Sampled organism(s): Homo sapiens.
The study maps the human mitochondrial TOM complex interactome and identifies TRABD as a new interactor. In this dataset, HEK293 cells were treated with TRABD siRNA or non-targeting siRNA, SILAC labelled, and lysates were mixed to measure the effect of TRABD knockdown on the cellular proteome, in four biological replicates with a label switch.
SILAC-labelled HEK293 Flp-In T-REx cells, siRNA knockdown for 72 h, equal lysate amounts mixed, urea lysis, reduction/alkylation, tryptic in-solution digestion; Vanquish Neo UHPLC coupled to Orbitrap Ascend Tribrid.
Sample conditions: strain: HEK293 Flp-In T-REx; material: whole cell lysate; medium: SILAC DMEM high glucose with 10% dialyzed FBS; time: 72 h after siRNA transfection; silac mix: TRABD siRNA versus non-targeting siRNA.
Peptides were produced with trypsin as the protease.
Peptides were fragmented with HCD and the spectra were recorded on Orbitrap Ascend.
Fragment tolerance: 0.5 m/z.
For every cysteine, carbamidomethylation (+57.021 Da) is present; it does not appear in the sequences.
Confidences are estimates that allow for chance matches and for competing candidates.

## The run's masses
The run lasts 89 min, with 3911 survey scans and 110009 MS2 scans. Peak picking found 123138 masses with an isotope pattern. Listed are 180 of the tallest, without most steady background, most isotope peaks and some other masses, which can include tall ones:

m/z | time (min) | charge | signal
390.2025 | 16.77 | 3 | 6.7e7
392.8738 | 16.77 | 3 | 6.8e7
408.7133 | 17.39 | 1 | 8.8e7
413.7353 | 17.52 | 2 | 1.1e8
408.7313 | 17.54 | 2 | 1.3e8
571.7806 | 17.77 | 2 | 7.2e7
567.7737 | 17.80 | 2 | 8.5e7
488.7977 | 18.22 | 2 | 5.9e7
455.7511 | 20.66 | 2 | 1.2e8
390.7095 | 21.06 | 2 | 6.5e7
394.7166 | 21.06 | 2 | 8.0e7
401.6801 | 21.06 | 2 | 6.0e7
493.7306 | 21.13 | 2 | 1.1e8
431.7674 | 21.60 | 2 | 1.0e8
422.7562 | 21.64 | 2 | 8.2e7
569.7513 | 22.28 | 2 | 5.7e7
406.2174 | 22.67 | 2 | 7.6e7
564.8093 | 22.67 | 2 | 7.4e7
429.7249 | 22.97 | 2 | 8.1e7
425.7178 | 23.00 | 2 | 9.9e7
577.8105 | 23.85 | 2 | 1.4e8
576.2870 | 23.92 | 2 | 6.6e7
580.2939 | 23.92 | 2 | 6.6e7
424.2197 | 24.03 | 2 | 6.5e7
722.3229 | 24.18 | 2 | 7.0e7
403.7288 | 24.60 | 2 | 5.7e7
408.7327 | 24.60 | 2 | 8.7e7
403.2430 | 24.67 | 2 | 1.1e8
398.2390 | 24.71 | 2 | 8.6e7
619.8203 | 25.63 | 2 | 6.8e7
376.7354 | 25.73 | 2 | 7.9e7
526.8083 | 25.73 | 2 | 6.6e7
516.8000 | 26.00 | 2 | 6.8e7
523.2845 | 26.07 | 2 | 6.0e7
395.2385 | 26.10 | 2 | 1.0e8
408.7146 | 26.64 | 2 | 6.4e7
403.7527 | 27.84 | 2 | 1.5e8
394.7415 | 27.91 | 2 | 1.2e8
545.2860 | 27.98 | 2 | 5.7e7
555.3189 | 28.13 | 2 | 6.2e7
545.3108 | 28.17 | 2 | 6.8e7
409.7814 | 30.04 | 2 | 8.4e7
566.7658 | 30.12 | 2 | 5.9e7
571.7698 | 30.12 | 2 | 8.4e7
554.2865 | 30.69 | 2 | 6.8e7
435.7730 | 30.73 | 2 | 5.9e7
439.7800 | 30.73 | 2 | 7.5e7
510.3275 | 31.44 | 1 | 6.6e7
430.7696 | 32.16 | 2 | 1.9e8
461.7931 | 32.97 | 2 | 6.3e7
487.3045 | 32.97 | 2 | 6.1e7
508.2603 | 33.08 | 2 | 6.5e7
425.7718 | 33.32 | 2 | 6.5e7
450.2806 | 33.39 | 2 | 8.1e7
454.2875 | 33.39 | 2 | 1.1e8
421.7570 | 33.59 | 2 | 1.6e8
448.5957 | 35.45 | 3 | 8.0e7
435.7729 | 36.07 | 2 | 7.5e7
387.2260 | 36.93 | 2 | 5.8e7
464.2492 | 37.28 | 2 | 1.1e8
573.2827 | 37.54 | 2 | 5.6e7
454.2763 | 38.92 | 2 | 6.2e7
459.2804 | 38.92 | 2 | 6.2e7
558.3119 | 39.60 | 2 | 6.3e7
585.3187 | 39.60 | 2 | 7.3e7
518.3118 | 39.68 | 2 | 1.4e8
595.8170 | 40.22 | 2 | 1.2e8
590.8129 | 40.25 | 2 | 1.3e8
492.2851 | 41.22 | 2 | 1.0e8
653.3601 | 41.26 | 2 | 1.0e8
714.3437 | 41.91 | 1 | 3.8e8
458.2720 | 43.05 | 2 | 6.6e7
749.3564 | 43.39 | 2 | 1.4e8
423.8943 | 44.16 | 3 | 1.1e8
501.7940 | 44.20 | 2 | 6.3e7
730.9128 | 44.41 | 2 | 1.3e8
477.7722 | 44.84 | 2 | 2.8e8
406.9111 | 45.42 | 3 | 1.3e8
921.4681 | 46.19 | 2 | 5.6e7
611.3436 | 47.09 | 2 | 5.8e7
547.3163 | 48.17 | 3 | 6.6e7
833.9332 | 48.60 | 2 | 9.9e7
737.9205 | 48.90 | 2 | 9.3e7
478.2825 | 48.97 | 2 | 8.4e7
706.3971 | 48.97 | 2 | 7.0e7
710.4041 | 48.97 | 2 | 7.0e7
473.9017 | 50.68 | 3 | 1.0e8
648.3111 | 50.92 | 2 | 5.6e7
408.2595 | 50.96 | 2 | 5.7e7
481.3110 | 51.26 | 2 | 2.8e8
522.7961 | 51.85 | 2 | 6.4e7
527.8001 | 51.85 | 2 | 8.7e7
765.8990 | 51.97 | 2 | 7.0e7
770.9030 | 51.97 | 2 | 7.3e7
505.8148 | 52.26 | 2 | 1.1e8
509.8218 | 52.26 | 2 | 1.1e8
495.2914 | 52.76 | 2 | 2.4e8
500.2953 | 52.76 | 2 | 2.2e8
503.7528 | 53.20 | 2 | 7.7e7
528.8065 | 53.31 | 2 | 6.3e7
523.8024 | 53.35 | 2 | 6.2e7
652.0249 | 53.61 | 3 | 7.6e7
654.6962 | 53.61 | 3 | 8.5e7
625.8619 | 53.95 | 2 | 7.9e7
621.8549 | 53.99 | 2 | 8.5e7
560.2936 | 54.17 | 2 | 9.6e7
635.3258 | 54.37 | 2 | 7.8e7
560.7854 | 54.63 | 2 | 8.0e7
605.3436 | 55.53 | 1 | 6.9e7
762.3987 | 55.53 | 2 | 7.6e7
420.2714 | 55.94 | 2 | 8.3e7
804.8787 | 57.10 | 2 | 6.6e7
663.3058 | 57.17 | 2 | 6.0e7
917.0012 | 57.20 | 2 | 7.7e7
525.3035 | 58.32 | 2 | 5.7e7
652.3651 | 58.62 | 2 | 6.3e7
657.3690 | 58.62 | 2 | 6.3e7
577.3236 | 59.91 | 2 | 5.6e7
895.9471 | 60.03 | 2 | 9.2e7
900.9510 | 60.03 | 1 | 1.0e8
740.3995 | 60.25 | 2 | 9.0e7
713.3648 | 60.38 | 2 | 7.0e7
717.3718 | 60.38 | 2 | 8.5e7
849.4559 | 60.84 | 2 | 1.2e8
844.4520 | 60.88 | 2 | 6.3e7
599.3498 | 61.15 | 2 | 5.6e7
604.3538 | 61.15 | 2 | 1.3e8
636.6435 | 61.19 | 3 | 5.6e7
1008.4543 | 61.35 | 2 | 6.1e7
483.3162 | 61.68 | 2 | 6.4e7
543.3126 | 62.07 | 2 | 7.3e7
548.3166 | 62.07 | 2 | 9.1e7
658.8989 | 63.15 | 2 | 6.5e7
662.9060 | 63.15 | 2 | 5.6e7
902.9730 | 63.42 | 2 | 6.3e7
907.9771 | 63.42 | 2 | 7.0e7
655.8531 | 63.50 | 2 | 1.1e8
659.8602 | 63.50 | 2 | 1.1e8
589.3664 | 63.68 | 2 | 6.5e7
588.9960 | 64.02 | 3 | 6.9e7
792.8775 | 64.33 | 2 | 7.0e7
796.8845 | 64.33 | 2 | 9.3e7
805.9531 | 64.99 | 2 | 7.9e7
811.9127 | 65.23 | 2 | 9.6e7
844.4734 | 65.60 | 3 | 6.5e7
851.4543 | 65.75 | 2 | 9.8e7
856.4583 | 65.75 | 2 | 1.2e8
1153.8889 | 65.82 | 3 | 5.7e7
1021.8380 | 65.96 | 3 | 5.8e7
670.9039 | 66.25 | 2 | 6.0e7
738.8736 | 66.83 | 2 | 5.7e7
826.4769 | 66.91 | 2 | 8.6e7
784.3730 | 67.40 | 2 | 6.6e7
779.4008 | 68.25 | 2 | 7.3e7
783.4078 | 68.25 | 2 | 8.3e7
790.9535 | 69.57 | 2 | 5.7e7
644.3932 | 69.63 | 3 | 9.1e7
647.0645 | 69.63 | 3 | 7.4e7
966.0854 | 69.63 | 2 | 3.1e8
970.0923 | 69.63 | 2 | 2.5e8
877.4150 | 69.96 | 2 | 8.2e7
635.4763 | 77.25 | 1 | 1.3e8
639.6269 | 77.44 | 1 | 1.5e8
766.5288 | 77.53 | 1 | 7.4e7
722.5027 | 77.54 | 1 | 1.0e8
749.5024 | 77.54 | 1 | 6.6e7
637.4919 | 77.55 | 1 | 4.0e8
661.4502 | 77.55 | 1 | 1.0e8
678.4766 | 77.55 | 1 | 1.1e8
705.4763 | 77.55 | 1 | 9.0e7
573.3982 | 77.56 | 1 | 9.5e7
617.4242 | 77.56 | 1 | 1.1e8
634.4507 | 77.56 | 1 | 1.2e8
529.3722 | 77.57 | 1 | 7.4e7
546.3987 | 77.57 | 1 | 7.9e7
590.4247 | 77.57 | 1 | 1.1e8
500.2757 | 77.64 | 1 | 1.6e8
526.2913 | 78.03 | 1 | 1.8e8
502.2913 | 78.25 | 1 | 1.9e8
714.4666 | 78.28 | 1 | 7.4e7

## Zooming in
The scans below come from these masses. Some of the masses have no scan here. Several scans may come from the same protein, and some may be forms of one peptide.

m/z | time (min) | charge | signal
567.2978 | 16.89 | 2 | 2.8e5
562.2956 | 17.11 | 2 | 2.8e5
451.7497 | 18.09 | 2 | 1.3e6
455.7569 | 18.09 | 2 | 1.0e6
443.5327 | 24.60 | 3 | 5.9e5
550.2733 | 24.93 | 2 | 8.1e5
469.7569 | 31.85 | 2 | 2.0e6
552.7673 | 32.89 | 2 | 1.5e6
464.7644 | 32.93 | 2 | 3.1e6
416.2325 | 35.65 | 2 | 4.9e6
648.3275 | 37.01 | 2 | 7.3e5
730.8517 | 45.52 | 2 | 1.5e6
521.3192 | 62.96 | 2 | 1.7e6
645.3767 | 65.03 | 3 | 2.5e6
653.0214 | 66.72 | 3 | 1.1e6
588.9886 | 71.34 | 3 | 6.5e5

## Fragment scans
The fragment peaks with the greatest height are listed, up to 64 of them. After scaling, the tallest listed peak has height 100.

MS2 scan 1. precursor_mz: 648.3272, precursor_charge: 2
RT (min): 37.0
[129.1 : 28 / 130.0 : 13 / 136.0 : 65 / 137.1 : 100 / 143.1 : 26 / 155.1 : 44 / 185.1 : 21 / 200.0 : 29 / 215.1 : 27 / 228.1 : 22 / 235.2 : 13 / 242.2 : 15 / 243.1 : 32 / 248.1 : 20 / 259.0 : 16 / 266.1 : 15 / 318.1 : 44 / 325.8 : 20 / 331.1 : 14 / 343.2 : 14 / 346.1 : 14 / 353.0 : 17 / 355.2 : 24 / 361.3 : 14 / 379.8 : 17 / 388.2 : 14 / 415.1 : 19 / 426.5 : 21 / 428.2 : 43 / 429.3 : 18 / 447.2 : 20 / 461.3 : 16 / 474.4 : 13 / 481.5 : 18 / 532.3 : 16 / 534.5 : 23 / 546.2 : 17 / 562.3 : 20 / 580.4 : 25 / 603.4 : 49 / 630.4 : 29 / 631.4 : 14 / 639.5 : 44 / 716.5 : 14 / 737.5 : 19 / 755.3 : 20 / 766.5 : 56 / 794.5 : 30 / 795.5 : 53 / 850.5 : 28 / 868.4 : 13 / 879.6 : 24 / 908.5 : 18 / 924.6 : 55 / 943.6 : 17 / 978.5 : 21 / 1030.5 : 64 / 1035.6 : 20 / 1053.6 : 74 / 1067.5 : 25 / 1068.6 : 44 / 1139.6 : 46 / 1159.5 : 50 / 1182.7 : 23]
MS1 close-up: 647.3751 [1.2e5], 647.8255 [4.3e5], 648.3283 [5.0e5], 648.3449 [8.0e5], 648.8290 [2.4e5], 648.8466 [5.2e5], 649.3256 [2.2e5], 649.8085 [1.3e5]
Best candidate: IEEGTYGVVYR[Label:13C(6)15N(4)] [firm, 99%]
Protein: Cyclin-dependent kinase 11B (CDK11B, P21127) (or a close relative)
Assigned peaks:
ion	m/z
imm. Y	136.0
y1	185.1
a2	215.1
b2	243.1
y2-17	331.1
y3	447.2
y4	546.2
y5	603.4
precursor-18(2+)	639.5
y6	766.5
y7-17	850.5
y8	924.6
y9-18	1035.6
y9	1053.6
y10	1182.7

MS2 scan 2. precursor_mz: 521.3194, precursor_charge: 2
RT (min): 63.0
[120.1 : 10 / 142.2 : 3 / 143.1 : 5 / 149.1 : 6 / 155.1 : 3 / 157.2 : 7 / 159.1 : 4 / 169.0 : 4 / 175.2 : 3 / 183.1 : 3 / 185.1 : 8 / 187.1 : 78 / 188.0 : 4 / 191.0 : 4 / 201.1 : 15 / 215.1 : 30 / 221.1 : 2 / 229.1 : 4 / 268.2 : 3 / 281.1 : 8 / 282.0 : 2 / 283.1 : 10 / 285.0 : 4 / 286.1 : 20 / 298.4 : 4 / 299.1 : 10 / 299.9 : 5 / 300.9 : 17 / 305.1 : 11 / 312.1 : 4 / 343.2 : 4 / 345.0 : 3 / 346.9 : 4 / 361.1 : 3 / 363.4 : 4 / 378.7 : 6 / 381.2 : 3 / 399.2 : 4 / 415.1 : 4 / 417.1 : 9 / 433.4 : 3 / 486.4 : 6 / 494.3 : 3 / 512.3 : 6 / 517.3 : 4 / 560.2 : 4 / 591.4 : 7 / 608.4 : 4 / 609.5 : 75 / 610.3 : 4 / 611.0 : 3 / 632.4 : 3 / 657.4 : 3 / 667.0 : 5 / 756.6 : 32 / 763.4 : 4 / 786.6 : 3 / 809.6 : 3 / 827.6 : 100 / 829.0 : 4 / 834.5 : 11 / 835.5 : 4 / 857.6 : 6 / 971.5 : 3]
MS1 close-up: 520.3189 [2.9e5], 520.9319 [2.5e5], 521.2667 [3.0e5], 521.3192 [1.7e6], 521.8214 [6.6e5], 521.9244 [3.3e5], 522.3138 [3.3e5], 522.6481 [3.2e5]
Best candidate: TLAFPLTIR[Label:13C(6)15N(4)] [firm, 99%]
Protein: Endothelial protein C receptor (PROCR, Q9UNN8)
Assigned peaks:
ion	m/z
imm. F	120.1
y1	185.1
a2	187.1
b2	215.1
b3-18	268.2
y2-17	281.1
b3	286.1
y5(2+)	305.1
y6(2+)	378.7
y3-18	381.2
y3	399.2
b4	433.4
y4-18	494.3
y5-18	591.4
y5	609.5
y6	756.6
y7	827.6
b8	857.6

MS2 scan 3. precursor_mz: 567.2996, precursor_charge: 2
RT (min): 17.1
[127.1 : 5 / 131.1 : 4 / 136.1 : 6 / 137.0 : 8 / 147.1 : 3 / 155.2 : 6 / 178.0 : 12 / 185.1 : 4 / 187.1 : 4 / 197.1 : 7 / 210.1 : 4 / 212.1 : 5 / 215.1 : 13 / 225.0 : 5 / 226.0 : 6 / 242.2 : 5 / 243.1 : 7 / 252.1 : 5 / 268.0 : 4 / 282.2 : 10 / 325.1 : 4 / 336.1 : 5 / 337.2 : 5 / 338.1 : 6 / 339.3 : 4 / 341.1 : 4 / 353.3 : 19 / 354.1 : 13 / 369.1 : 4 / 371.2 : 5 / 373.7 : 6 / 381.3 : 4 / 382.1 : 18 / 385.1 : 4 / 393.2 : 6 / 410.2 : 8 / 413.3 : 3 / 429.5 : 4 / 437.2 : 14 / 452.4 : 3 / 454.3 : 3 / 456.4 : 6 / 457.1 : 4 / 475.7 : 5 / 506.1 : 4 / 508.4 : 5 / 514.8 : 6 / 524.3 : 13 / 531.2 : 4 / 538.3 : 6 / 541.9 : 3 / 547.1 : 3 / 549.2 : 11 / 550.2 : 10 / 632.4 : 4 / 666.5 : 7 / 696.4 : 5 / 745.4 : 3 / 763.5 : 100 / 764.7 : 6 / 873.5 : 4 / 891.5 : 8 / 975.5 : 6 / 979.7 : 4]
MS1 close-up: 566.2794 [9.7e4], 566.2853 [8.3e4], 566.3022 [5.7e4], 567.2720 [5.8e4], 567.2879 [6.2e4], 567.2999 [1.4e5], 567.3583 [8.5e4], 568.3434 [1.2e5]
Best candidate: ELQPQQQPR[Label:13C(6)15N(4)] [firm, 99%]
Protein: Afadin (AFDN, P55196)
Assigned peaks:
ion	m/z
y1	185.1
a2	215.1
b2-18	225.0
b2	243.1
y2	282.2
b3-18	353.3
b3	371.2
y6(2+)	382.1
y3	410.2
y4	538.3
y5	666.5
y6	763.5
y7	891.5

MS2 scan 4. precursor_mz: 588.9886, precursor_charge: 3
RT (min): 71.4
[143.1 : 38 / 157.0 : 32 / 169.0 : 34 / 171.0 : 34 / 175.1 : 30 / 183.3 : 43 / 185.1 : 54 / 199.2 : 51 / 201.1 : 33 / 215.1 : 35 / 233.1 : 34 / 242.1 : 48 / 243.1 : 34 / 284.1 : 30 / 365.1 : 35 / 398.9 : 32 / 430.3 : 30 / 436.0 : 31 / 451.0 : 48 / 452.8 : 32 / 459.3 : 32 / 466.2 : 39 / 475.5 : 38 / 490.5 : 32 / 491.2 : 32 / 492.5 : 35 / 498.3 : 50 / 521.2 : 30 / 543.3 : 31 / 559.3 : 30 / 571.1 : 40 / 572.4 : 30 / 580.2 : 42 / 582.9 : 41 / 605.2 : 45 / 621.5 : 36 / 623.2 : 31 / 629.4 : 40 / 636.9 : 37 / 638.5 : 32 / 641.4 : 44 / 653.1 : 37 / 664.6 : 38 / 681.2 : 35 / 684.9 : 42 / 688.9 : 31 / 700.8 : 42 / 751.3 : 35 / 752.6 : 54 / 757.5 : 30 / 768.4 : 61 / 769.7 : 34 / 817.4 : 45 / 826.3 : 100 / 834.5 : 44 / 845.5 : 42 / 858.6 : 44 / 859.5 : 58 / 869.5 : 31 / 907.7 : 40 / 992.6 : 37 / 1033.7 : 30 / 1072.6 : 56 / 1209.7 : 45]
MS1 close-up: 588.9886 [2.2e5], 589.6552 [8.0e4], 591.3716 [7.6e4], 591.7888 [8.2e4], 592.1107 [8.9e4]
Best candidate: IDDVLHTLTGAMSLLR[Label:13C(6)15N(4)] [firm, 99%]
Protein: Afadin (AFDN, P55196)
Assigned peaks:
ion	m/z
y1	185.1
a2	201.1
y4	498.3
y5	629.4
y7	757.5
y15(2+)	826.3
y8	858.6
y10	1072.6
y11	1209.7

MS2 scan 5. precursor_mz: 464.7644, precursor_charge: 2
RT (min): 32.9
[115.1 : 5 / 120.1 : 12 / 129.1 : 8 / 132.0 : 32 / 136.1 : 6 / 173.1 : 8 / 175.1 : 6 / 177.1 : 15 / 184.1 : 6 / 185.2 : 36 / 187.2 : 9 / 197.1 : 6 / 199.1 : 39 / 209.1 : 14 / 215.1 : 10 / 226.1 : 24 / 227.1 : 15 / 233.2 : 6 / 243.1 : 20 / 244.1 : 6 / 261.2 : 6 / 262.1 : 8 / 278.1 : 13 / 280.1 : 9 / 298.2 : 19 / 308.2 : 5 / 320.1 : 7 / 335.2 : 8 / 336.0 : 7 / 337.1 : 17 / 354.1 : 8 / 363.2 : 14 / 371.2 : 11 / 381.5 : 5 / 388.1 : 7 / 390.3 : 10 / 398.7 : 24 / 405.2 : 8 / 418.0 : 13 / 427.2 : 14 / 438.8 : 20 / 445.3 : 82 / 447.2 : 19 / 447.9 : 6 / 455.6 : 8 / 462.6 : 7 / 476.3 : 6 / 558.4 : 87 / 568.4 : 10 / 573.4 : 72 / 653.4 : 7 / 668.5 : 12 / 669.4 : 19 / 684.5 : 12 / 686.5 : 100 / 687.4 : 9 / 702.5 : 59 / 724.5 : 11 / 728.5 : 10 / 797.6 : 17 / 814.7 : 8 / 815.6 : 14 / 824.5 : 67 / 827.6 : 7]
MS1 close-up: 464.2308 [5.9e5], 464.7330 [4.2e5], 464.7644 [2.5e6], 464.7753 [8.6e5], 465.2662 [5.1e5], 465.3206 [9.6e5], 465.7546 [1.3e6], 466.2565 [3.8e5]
Best candidate: NQQIFLR[Label:13C(6)15N(4)] [firm, 99%]
Protein: Growth factor receptor-bound protein 2 (GRB2, P62993)
Assigned peaks:
ion	m/z
imm. F	120.1
y1	185.2
a2	215.1
b2-17	226.1
b2	243.1
y2-18 or y4(2+)	280.1
y2	298.2
b3-17	354.1
b3	371.2
y3-18	427.2
y3	445.3
y4	558.4
y5-17	669.4
y5	686.5
y5 iso1	687.4

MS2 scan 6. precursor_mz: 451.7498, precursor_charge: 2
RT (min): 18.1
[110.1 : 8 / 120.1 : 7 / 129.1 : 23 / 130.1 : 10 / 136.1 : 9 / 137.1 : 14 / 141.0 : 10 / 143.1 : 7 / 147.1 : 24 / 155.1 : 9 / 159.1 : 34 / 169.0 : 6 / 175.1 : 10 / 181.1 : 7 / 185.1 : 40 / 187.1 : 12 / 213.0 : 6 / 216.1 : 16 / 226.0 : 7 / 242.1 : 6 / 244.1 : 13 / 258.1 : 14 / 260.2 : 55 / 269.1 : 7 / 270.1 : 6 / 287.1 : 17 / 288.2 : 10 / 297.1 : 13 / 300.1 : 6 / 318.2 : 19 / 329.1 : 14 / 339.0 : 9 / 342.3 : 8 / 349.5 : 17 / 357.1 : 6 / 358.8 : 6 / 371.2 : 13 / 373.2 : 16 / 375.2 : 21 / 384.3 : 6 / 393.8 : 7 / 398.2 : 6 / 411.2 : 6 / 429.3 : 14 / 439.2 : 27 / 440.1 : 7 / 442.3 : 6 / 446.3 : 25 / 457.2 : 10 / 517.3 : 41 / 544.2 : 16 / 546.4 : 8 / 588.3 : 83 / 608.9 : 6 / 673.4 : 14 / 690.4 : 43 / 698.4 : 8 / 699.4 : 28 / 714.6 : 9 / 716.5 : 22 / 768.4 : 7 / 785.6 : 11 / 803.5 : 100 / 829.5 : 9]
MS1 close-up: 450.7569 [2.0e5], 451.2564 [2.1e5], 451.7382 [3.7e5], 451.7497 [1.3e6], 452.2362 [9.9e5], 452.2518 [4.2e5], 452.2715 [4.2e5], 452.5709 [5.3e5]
Best candidate: VSQAAADLK [firm, 99%]
Protein: Guanine nucleotide-binding protein G(I)/G(S)/G(O) subunit gamma-5B (GNG5B, A0A804HLA8) (or a close relative)
Assigned peaks:
ion	m/z
y1-18	129.1
y1	147.1
a2	159.1
b2-18	169.0
b2	187.1
y2-18	242.1
y2	260.2
a3	287.1
b3-18	297.1
y7(2+)	358.8
y3	375.2
b5-18	439.2
b5-18 iso1	440.1
y4	446.3
b5	457.2
y5	517.3
y6	588.3
y7-18	698.4
y7-17	699.4
y7	716.5
y8	803.5

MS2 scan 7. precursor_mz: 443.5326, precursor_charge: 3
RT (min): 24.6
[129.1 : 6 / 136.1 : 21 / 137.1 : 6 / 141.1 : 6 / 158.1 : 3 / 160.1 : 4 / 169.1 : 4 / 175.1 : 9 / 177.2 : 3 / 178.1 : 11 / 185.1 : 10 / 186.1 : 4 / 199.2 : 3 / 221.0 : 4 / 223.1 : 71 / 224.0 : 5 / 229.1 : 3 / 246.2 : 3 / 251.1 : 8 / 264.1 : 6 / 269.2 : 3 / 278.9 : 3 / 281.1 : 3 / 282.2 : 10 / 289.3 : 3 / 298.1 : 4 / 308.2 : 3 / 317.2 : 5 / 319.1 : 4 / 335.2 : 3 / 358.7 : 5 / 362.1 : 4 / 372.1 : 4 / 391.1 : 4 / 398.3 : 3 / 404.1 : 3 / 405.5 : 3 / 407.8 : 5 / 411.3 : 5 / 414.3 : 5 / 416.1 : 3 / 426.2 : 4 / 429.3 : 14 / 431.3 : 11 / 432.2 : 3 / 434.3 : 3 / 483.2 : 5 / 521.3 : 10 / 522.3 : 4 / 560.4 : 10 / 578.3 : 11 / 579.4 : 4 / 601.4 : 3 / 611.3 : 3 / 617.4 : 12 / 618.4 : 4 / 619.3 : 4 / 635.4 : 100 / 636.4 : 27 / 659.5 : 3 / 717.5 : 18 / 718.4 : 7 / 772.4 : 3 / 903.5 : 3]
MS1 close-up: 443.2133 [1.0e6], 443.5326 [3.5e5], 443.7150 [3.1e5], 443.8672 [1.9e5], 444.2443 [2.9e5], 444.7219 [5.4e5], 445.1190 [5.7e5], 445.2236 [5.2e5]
Best candidate: GACHGQTGMFPR[Label:13C(6)15N(4)] [firm, 99%]
Protein: Growth factor receptor-bound protein 2 (GRB2, P62993)
Assigned peaks:
ion	m/z
b2	129.1
y1	185.1
y2	282.2
b3	289.3
y3-18	411.3
b4	426.2
y3	429.3
b5	483.2
y4	560.4
b6	611.3
y5	617.4
y5 iso1	618.4
y8	903.5

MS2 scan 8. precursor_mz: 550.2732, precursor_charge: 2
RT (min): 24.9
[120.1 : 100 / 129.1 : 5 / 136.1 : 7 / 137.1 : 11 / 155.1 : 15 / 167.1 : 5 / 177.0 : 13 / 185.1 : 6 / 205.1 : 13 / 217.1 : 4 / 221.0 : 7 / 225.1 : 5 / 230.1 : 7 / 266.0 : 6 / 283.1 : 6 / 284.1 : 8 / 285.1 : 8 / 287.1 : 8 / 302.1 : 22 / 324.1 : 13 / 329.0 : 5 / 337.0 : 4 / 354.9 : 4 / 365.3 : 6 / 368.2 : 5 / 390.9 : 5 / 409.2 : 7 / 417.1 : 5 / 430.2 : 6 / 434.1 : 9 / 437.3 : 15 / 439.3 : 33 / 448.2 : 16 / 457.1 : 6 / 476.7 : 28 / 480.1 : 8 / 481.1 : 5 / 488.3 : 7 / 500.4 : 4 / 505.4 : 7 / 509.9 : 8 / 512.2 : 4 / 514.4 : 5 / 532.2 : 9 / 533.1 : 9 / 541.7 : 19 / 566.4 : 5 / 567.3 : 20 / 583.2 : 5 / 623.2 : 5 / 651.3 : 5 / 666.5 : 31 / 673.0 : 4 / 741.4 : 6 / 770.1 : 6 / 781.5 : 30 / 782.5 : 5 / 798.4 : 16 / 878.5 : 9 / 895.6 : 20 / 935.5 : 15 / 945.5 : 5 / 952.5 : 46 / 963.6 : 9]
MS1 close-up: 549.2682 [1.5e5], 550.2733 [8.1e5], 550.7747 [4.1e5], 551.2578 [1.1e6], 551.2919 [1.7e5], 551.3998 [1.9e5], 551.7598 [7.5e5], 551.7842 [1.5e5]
Best candidate: FGNDVQHFK[Label:13C(6)15N(2)] [firm, 99%]
Protein: Growth factor receptor-bound protein 2 (GRB2, P62993)
Assigned peaks:
ion	m/z
y1-18	137.1
y1	155.1
a2	177.0
b2	205.1
y2-17	285.1
y2 or b3-17	302.1
b4-17	417.1
b4	434.1
y3	439.3
y7(2+)	448.2
y8(2+)	476.7
y4	567.3
y5	666.5
y6	781.5
y6 iso1	782.5
b7	798.4
y7-17	878.5
y7	895.6
y8-17	935.5
b8	945.5
y8	952.5

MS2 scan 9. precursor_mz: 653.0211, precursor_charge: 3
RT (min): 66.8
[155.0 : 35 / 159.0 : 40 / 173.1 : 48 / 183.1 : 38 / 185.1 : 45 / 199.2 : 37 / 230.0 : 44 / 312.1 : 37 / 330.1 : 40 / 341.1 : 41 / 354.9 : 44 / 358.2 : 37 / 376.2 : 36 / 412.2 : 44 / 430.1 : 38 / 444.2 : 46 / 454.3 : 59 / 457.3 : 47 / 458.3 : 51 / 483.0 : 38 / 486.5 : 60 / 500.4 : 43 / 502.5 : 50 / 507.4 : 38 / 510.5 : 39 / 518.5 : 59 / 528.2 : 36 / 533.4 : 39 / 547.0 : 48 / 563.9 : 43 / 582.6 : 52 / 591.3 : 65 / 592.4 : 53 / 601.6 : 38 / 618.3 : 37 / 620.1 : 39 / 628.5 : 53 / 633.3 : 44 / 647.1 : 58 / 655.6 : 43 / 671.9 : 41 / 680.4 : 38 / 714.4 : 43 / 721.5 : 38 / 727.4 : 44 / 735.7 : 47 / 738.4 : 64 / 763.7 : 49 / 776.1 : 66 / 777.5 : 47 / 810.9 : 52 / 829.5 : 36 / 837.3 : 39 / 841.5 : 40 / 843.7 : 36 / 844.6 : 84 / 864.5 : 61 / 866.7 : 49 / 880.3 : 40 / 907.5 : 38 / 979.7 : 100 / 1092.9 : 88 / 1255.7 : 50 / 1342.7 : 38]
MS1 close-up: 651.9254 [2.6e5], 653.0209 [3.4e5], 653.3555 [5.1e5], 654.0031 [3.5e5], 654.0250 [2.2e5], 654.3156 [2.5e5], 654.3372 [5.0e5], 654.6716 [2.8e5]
Best candidate: TQSGLQSYLLQFHGLVR[Label:13C(6)15N(4)] [firm, 99%]
Protein: Endothelial protein C receptor (PROCR, Q9UNN8)
Assigned peaks:
ion	m/z
y1	185.1
b2	230.0
y4	454.3
y9(2+)	547.0
y5	591.3
y10(2+)	628.5
precursor-18(3+)	647.1
y11(2+)	671.9
y12(2+)	735.7
y6	738.4
b15(2+)	837.3
y15(2+)	864.5
y7	866.7
y8	979.7
y10	1255.7
y11	1342.7

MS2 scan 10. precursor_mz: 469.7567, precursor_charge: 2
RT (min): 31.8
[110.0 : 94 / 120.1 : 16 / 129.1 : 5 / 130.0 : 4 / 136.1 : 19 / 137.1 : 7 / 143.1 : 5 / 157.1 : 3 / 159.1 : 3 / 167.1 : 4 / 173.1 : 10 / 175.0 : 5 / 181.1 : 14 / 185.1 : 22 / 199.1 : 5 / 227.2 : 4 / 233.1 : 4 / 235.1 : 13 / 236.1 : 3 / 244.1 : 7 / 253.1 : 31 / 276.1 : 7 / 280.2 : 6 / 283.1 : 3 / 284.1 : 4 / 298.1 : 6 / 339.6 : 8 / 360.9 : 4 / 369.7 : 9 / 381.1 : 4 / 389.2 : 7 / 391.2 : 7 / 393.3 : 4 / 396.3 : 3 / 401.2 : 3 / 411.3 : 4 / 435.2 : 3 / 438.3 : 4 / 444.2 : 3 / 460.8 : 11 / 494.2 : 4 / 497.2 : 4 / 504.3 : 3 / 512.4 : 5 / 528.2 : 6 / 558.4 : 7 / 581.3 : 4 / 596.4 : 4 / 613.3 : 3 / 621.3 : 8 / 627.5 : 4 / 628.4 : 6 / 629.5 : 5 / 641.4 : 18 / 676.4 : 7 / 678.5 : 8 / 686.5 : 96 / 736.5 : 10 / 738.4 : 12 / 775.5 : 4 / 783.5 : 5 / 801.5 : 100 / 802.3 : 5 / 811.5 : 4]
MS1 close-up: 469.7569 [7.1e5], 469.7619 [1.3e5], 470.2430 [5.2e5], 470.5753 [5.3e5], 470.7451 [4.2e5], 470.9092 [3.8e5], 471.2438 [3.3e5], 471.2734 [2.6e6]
Best candidate: HDGAFLIR[Label:13C(6)15N(4)] [firm, 99%]
Protein: Growth factor receptor-bound protein 2 (GRB2, P62993)
Assigned peaks:
ion	m/z
imm. F	120.1
y1-18	167.1
y1	185.1
b2-18	235.1
b2	253.1
b4	381.1
y3	411.3
precursor-18(2+)	460.8
b5	528.2
y4	558.4
b6	641.4
y6	686.5
b7-18	736.5
y7-18	783.5
y7	801.5
y7 iso1	802.3

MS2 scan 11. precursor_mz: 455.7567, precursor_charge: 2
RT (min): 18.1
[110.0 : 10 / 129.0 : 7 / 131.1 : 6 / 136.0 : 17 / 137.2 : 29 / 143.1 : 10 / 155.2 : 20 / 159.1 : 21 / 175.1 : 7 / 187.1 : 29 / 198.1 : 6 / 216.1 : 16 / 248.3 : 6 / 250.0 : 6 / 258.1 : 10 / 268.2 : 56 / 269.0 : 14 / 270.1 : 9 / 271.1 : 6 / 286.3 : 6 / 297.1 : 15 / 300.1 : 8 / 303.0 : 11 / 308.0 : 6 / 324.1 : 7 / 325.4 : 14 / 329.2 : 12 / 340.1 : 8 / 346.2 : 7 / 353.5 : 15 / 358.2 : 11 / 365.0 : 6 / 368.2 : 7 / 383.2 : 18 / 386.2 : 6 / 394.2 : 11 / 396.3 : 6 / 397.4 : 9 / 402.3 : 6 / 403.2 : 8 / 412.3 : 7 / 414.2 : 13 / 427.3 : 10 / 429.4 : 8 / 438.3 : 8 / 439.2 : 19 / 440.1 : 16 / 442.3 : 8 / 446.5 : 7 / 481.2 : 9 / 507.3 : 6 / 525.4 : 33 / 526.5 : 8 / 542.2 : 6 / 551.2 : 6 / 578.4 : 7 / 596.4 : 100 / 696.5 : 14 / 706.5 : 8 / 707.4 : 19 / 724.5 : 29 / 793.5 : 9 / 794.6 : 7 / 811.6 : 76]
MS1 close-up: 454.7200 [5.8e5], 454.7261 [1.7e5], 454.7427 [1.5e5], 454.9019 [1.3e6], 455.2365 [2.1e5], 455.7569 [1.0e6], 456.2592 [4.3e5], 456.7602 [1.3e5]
Compared with scan 6, this peptide measures about 8.01 Da heavier. Recurring here: scan 6's b2. Shifted by that mass: that scan's y1 to 155.2, y2 to 268.2, y3 to 383.2, y5 to 525.4, y6 to 596.4.
Best candidate: VSQAAADLK[Label:13C(6)15N(2)] [firm, 99%]
Protein: Guanine nucleotide-binding protein G(I)/G(S)/G(O) subunit gamma-5B (GNG5B, A0A804HLA8) (or a close relative)
Assigned peaks:
ion	m/z
y1-18	137.2
y1	155.2
a2	159.1
b2	187.1
y2	268.2
b3-18	297.1
b4-18	368.2
y3	383.2
b4	386.2
b5-18	439.2
y5-18	507.3
y5	525.4
y5 iso1	526.5
y6-18	578.4
y6	596.4
y7-18	706.5
y7-17	707.4
y7	724.5
y8	811.6

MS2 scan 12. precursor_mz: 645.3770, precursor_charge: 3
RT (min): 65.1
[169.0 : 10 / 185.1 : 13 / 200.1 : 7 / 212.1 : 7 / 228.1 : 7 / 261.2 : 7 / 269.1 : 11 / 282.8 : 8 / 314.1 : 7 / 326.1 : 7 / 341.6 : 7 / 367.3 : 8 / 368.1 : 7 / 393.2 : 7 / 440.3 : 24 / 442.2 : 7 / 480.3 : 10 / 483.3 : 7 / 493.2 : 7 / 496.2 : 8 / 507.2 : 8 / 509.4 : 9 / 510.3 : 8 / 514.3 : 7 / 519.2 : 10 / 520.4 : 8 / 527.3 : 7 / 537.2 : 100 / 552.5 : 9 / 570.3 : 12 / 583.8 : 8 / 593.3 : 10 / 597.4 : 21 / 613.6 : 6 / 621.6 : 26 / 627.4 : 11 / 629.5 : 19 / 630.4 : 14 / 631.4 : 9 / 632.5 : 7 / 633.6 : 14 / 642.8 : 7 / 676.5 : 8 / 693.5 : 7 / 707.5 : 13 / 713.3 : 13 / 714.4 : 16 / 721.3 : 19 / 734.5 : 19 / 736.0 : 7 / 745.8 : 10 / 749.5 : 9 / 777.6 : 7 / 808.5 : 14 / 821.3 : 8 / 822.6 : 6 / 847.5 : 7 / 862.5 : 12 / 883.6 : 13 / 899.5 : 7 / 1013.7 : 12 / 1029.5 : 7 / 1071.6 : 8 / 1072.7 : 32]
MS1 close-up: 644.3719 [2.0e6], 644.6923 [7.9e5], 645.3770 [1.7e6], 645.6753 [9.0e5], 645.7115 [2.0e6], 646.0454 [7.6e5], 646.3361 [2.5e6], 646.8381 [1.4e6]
Best candidate: ILKDYTKPLEHPPVKR [fair, 75%]; or none of these [speculative, 25%]
Protein: tRNA-splicing endonuclease subunit Sen2 (TSEN2, Q8NCE0), if the peptide is right
Assigned peaks:
ion	m/z
y6(2+)	367.3
b8(2+)	480.3
y9(2+) or b9(2+)	537.2
y14(3+)	570.3
b6	734.5
y7 or b7	862.5
y9 or b9	1072.7

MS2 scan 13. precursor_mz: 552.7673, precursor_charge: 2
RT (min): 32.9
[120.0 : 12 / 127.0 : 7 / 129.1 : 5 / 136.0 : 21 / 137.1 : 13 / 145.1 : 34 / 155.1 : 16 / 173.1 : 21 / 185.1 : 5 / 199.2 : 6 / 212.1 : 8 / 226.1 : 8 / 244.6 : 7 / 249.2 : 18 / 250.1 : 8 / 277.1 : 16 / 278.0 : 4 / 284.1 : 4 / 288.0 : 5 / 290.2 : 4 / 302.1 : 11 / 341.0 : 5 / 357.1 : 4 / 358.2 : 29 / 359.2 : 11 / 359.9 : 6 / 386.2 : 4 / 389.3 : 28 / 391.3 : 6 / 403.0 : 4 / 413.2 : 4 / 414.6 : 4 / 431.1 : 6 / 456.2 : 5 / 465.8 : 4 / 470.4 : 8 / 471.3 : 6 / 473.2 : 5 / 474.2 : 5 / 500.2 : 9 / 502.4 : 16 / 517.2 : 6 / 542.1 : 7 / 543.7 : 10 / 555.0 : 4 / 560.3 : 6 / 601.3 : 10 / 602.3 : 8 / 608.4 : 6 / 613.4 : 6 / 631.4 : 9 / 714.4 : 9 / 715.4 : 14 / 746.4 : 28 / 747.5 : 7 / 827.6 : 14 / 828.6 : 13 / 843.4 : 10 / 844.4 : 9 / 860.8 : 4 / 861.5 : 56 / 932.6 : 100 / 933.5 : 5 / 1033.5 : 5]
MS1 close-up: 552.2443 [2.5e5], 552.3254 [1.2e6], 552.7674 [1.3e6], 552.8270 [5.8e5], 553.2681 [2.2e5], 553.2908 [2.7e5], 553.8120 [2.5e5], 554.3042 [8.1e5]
Best candidate: ATADDELSFK[Label:13C(6)15N(2)] [firm, 99%]
Protein: Growth factor receptor-bound protein 2 (GRB2, P62993)
Assigned peaks:
ion	m/z
imm. F	120.0
a2	145.1
y1 or b2-18	155.1
b2	173.1
b3-18	226.1
y2	302.1
b4	359.2
y3	389.3
b5-18	456.2
b5	474.2
y4	502.4
y9(2+)	517.2
precursor-18(2+)	543.7
y5-18	613.4
y5	631.4
y6	746.4
y6 iso1	747.5
y7-18	843.4
y7	861.5
y8	932.6
y8 iso1	933.5
y9	1033.5

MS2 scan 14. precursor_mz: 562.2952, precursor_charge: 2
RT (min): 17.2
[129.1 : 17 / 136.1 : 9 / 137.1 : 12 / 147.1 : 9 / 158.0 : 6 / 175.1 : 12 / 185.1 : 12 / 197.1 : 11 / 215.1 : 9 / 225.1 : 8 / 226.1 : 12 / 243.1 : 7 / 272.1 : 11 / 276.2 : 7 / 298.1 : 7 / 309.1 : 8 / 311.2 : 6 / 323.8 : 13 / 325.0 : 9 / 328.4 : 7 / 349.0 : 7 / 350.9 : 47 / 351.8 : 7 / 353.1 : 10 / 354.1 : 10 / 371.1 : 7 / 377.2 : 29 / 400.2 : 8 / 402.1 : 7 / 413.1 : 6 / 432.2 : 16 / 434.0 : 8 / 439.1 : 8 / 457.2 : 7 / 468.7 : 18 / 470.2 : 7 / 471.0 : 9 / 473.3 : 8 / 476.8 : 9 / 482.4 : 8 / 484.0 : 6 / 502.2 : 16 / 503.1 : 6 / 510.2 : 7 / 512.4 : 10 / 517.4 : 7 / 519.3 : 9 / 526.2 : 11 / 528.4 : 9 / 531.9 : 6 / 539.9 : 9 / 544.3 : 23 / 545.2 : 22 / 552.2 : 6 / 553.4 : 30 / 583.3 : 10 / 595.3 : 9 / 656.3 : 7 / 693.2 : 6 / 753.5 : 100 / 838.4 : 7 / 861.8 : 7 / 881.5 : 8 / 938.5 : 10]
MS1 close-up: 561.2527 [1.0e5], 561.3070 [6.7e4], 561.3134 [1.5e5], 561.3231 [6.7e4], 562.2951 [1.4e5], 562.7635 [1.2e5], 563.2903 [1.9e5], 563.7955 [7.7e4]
Against scan 3, this peptide measures about 10.01 Da lighter. Shared peaks include that scan's b2 and b3. Shifted by that mass: scan 3's y1 to 175.1, y2 to 272.1, y3 to 400.2, y4 to 528.4, y5 to 656.3.
Best candidate: ELQPQQQPR [firm, 99%]
Protein: Afadin (AFDN, P55196)
Assigned peaks:
ion	m/z
y1-17	158.0
y1	175.1
a2	215.1
b2-18	225.1
b2	243.1
y2	272.1
b3-18	353.1
b3-17	354.1
b3	371.1
y6(2+)	377.2
y3	400.2
y4	528.4
precursor-18(2+)	553.4
y5	656.3
y6	753.5
y7	881.5

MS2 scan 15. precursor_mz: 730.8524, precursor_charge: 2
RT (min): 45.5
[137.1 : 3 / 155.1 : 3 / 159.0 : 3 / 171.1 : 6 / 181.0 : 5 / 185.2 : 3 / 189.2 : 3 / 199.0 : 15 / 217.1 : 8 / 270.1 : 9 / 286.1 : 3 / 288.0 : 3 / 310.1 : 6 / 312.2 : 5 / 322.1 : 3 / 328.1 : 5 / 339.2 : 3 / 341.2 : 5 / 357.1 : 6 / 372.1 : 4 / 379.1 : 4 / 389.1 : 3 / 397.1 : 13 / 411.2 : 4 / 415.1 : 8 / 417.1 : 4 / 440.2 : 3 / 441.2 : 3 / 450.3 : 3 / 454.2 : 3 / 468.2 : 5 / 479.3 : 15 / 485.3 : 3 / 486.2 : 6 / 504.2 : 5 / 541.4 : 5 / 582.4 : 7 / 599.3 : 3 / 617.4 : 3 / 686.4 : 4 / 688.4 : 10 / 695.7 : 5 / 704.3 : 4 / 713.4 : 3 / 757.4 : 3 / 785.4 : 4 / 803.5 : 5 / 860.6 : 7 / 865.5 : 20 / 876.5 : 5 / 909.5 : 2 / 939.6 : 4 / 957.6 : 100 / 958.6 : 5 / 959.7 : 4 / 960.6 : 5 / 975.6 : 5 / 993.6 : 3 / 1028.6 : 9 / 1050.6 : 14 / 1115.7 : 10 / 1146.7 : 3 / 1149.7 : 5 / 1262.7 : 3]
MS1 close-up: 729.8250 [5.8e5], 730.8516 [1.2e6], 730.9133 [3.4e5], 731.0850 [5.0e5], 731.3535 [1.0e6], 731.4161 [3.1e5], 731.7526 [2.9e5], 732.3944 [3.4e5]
Best candidate: ESESAPGDFSLSVK[Label:13C(6)15N(2)] [firm, 99%]
Protein: Growth factor receptor-bound protein 2 (GRB2, P62993)
Assigned peaks:
ion	m/z
y1-18	137.1
y1	155.1
a2	189.2
b2-18	199.0
b2	217.1
b3-18	328.1
y3	341.2
b4-18	415.1
y4	454.2
y9(2+)	479.3
b5-18	486.2
b5	504.2
y5	541.4
y6	688.4
y7-18	785.4
y7	803.5
y8	860.6
y9-18	939.6
y9	957.6
y9 iso1	958.6
y10	1028.6
y11	1115.7

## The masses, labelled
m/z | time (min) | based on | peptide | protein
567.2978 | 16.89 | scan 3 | ELQPQQQPR[Label:13C(6)15N(4)] | AFDN
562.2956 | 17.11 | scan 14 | ELQPQQQPR | AFDN
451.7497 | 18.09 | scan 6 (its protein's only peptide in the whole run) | VSQAAADLK | GNG5B (or a close relative) (rests on one peptide)
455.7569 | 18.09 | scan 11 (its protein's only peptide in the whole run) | VSQAAADLK[Label:13C(6)15N(2)] | GNG5B (or a close relative) (rests on one peptide)
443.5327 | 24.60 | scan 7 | GACHGQTGMFPR[Label:13C(6)15N(4)] | GRB2
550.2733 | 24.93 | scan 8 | FGNDVQHFK[Label:13C(6)15N(2)] | GRB2
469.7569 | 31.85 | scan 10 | HDGAFLIR[Label:13C(6)15N(4)] | GRB2
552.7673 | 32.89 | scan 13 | ATADDELSFK[Label:13C(6)15N(2)] | GRB2
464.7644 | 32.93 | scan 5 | NQQIFLR[Label:13C(6)15N(4)] | GRB2
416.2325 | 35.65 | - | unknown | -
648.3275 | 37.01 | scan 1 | IEEGTYGVVYR[Label:13C(6)15N(4)] | CDK11B (or a close relative)
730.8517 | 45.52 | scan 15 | ESESAPGDFSLSVK[Label:13C(6)15N(2)] | GRB2
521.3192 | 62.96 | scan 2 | TLAFPLTIR[Label:13C(6)15N(4)] | PROCR
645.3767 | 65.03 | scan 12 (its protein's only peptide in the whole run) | ILKDYTKPLEHPPVKR (uncertain) | TSEN2, if the peptide is right (rests on one peptide)
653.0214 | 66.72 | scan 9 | TQSGLQSYLLQFHGLVR[Label:13C(6)15N(4)] | PROCR
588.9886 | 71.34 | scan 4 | IDDVLHTLTGAMSLLR[Label:13C(6)15N(4)] | AFDN

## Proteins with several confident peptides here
- Scans 2 and 9: 2 peptides of Endothelial protein C receptor (PROCR, Q9UNN8). These scans cover residues 82-98 and 105-113 of its 238 residues.
- Scans 3, 4 and 14: 2 peptides of Afadin (AFDN, P55196). These scans cover residues 759-774 and 1480-1488 of its 1824 residues.
- Scans 5, 7, 8, 10, 13 and 15: 6 peptides of Growth factor receptor-bound protein 2 (GRB2, P62993). These scans cover residues 11-20, 79-109, 143-149 and 196-207 of its 217 residues.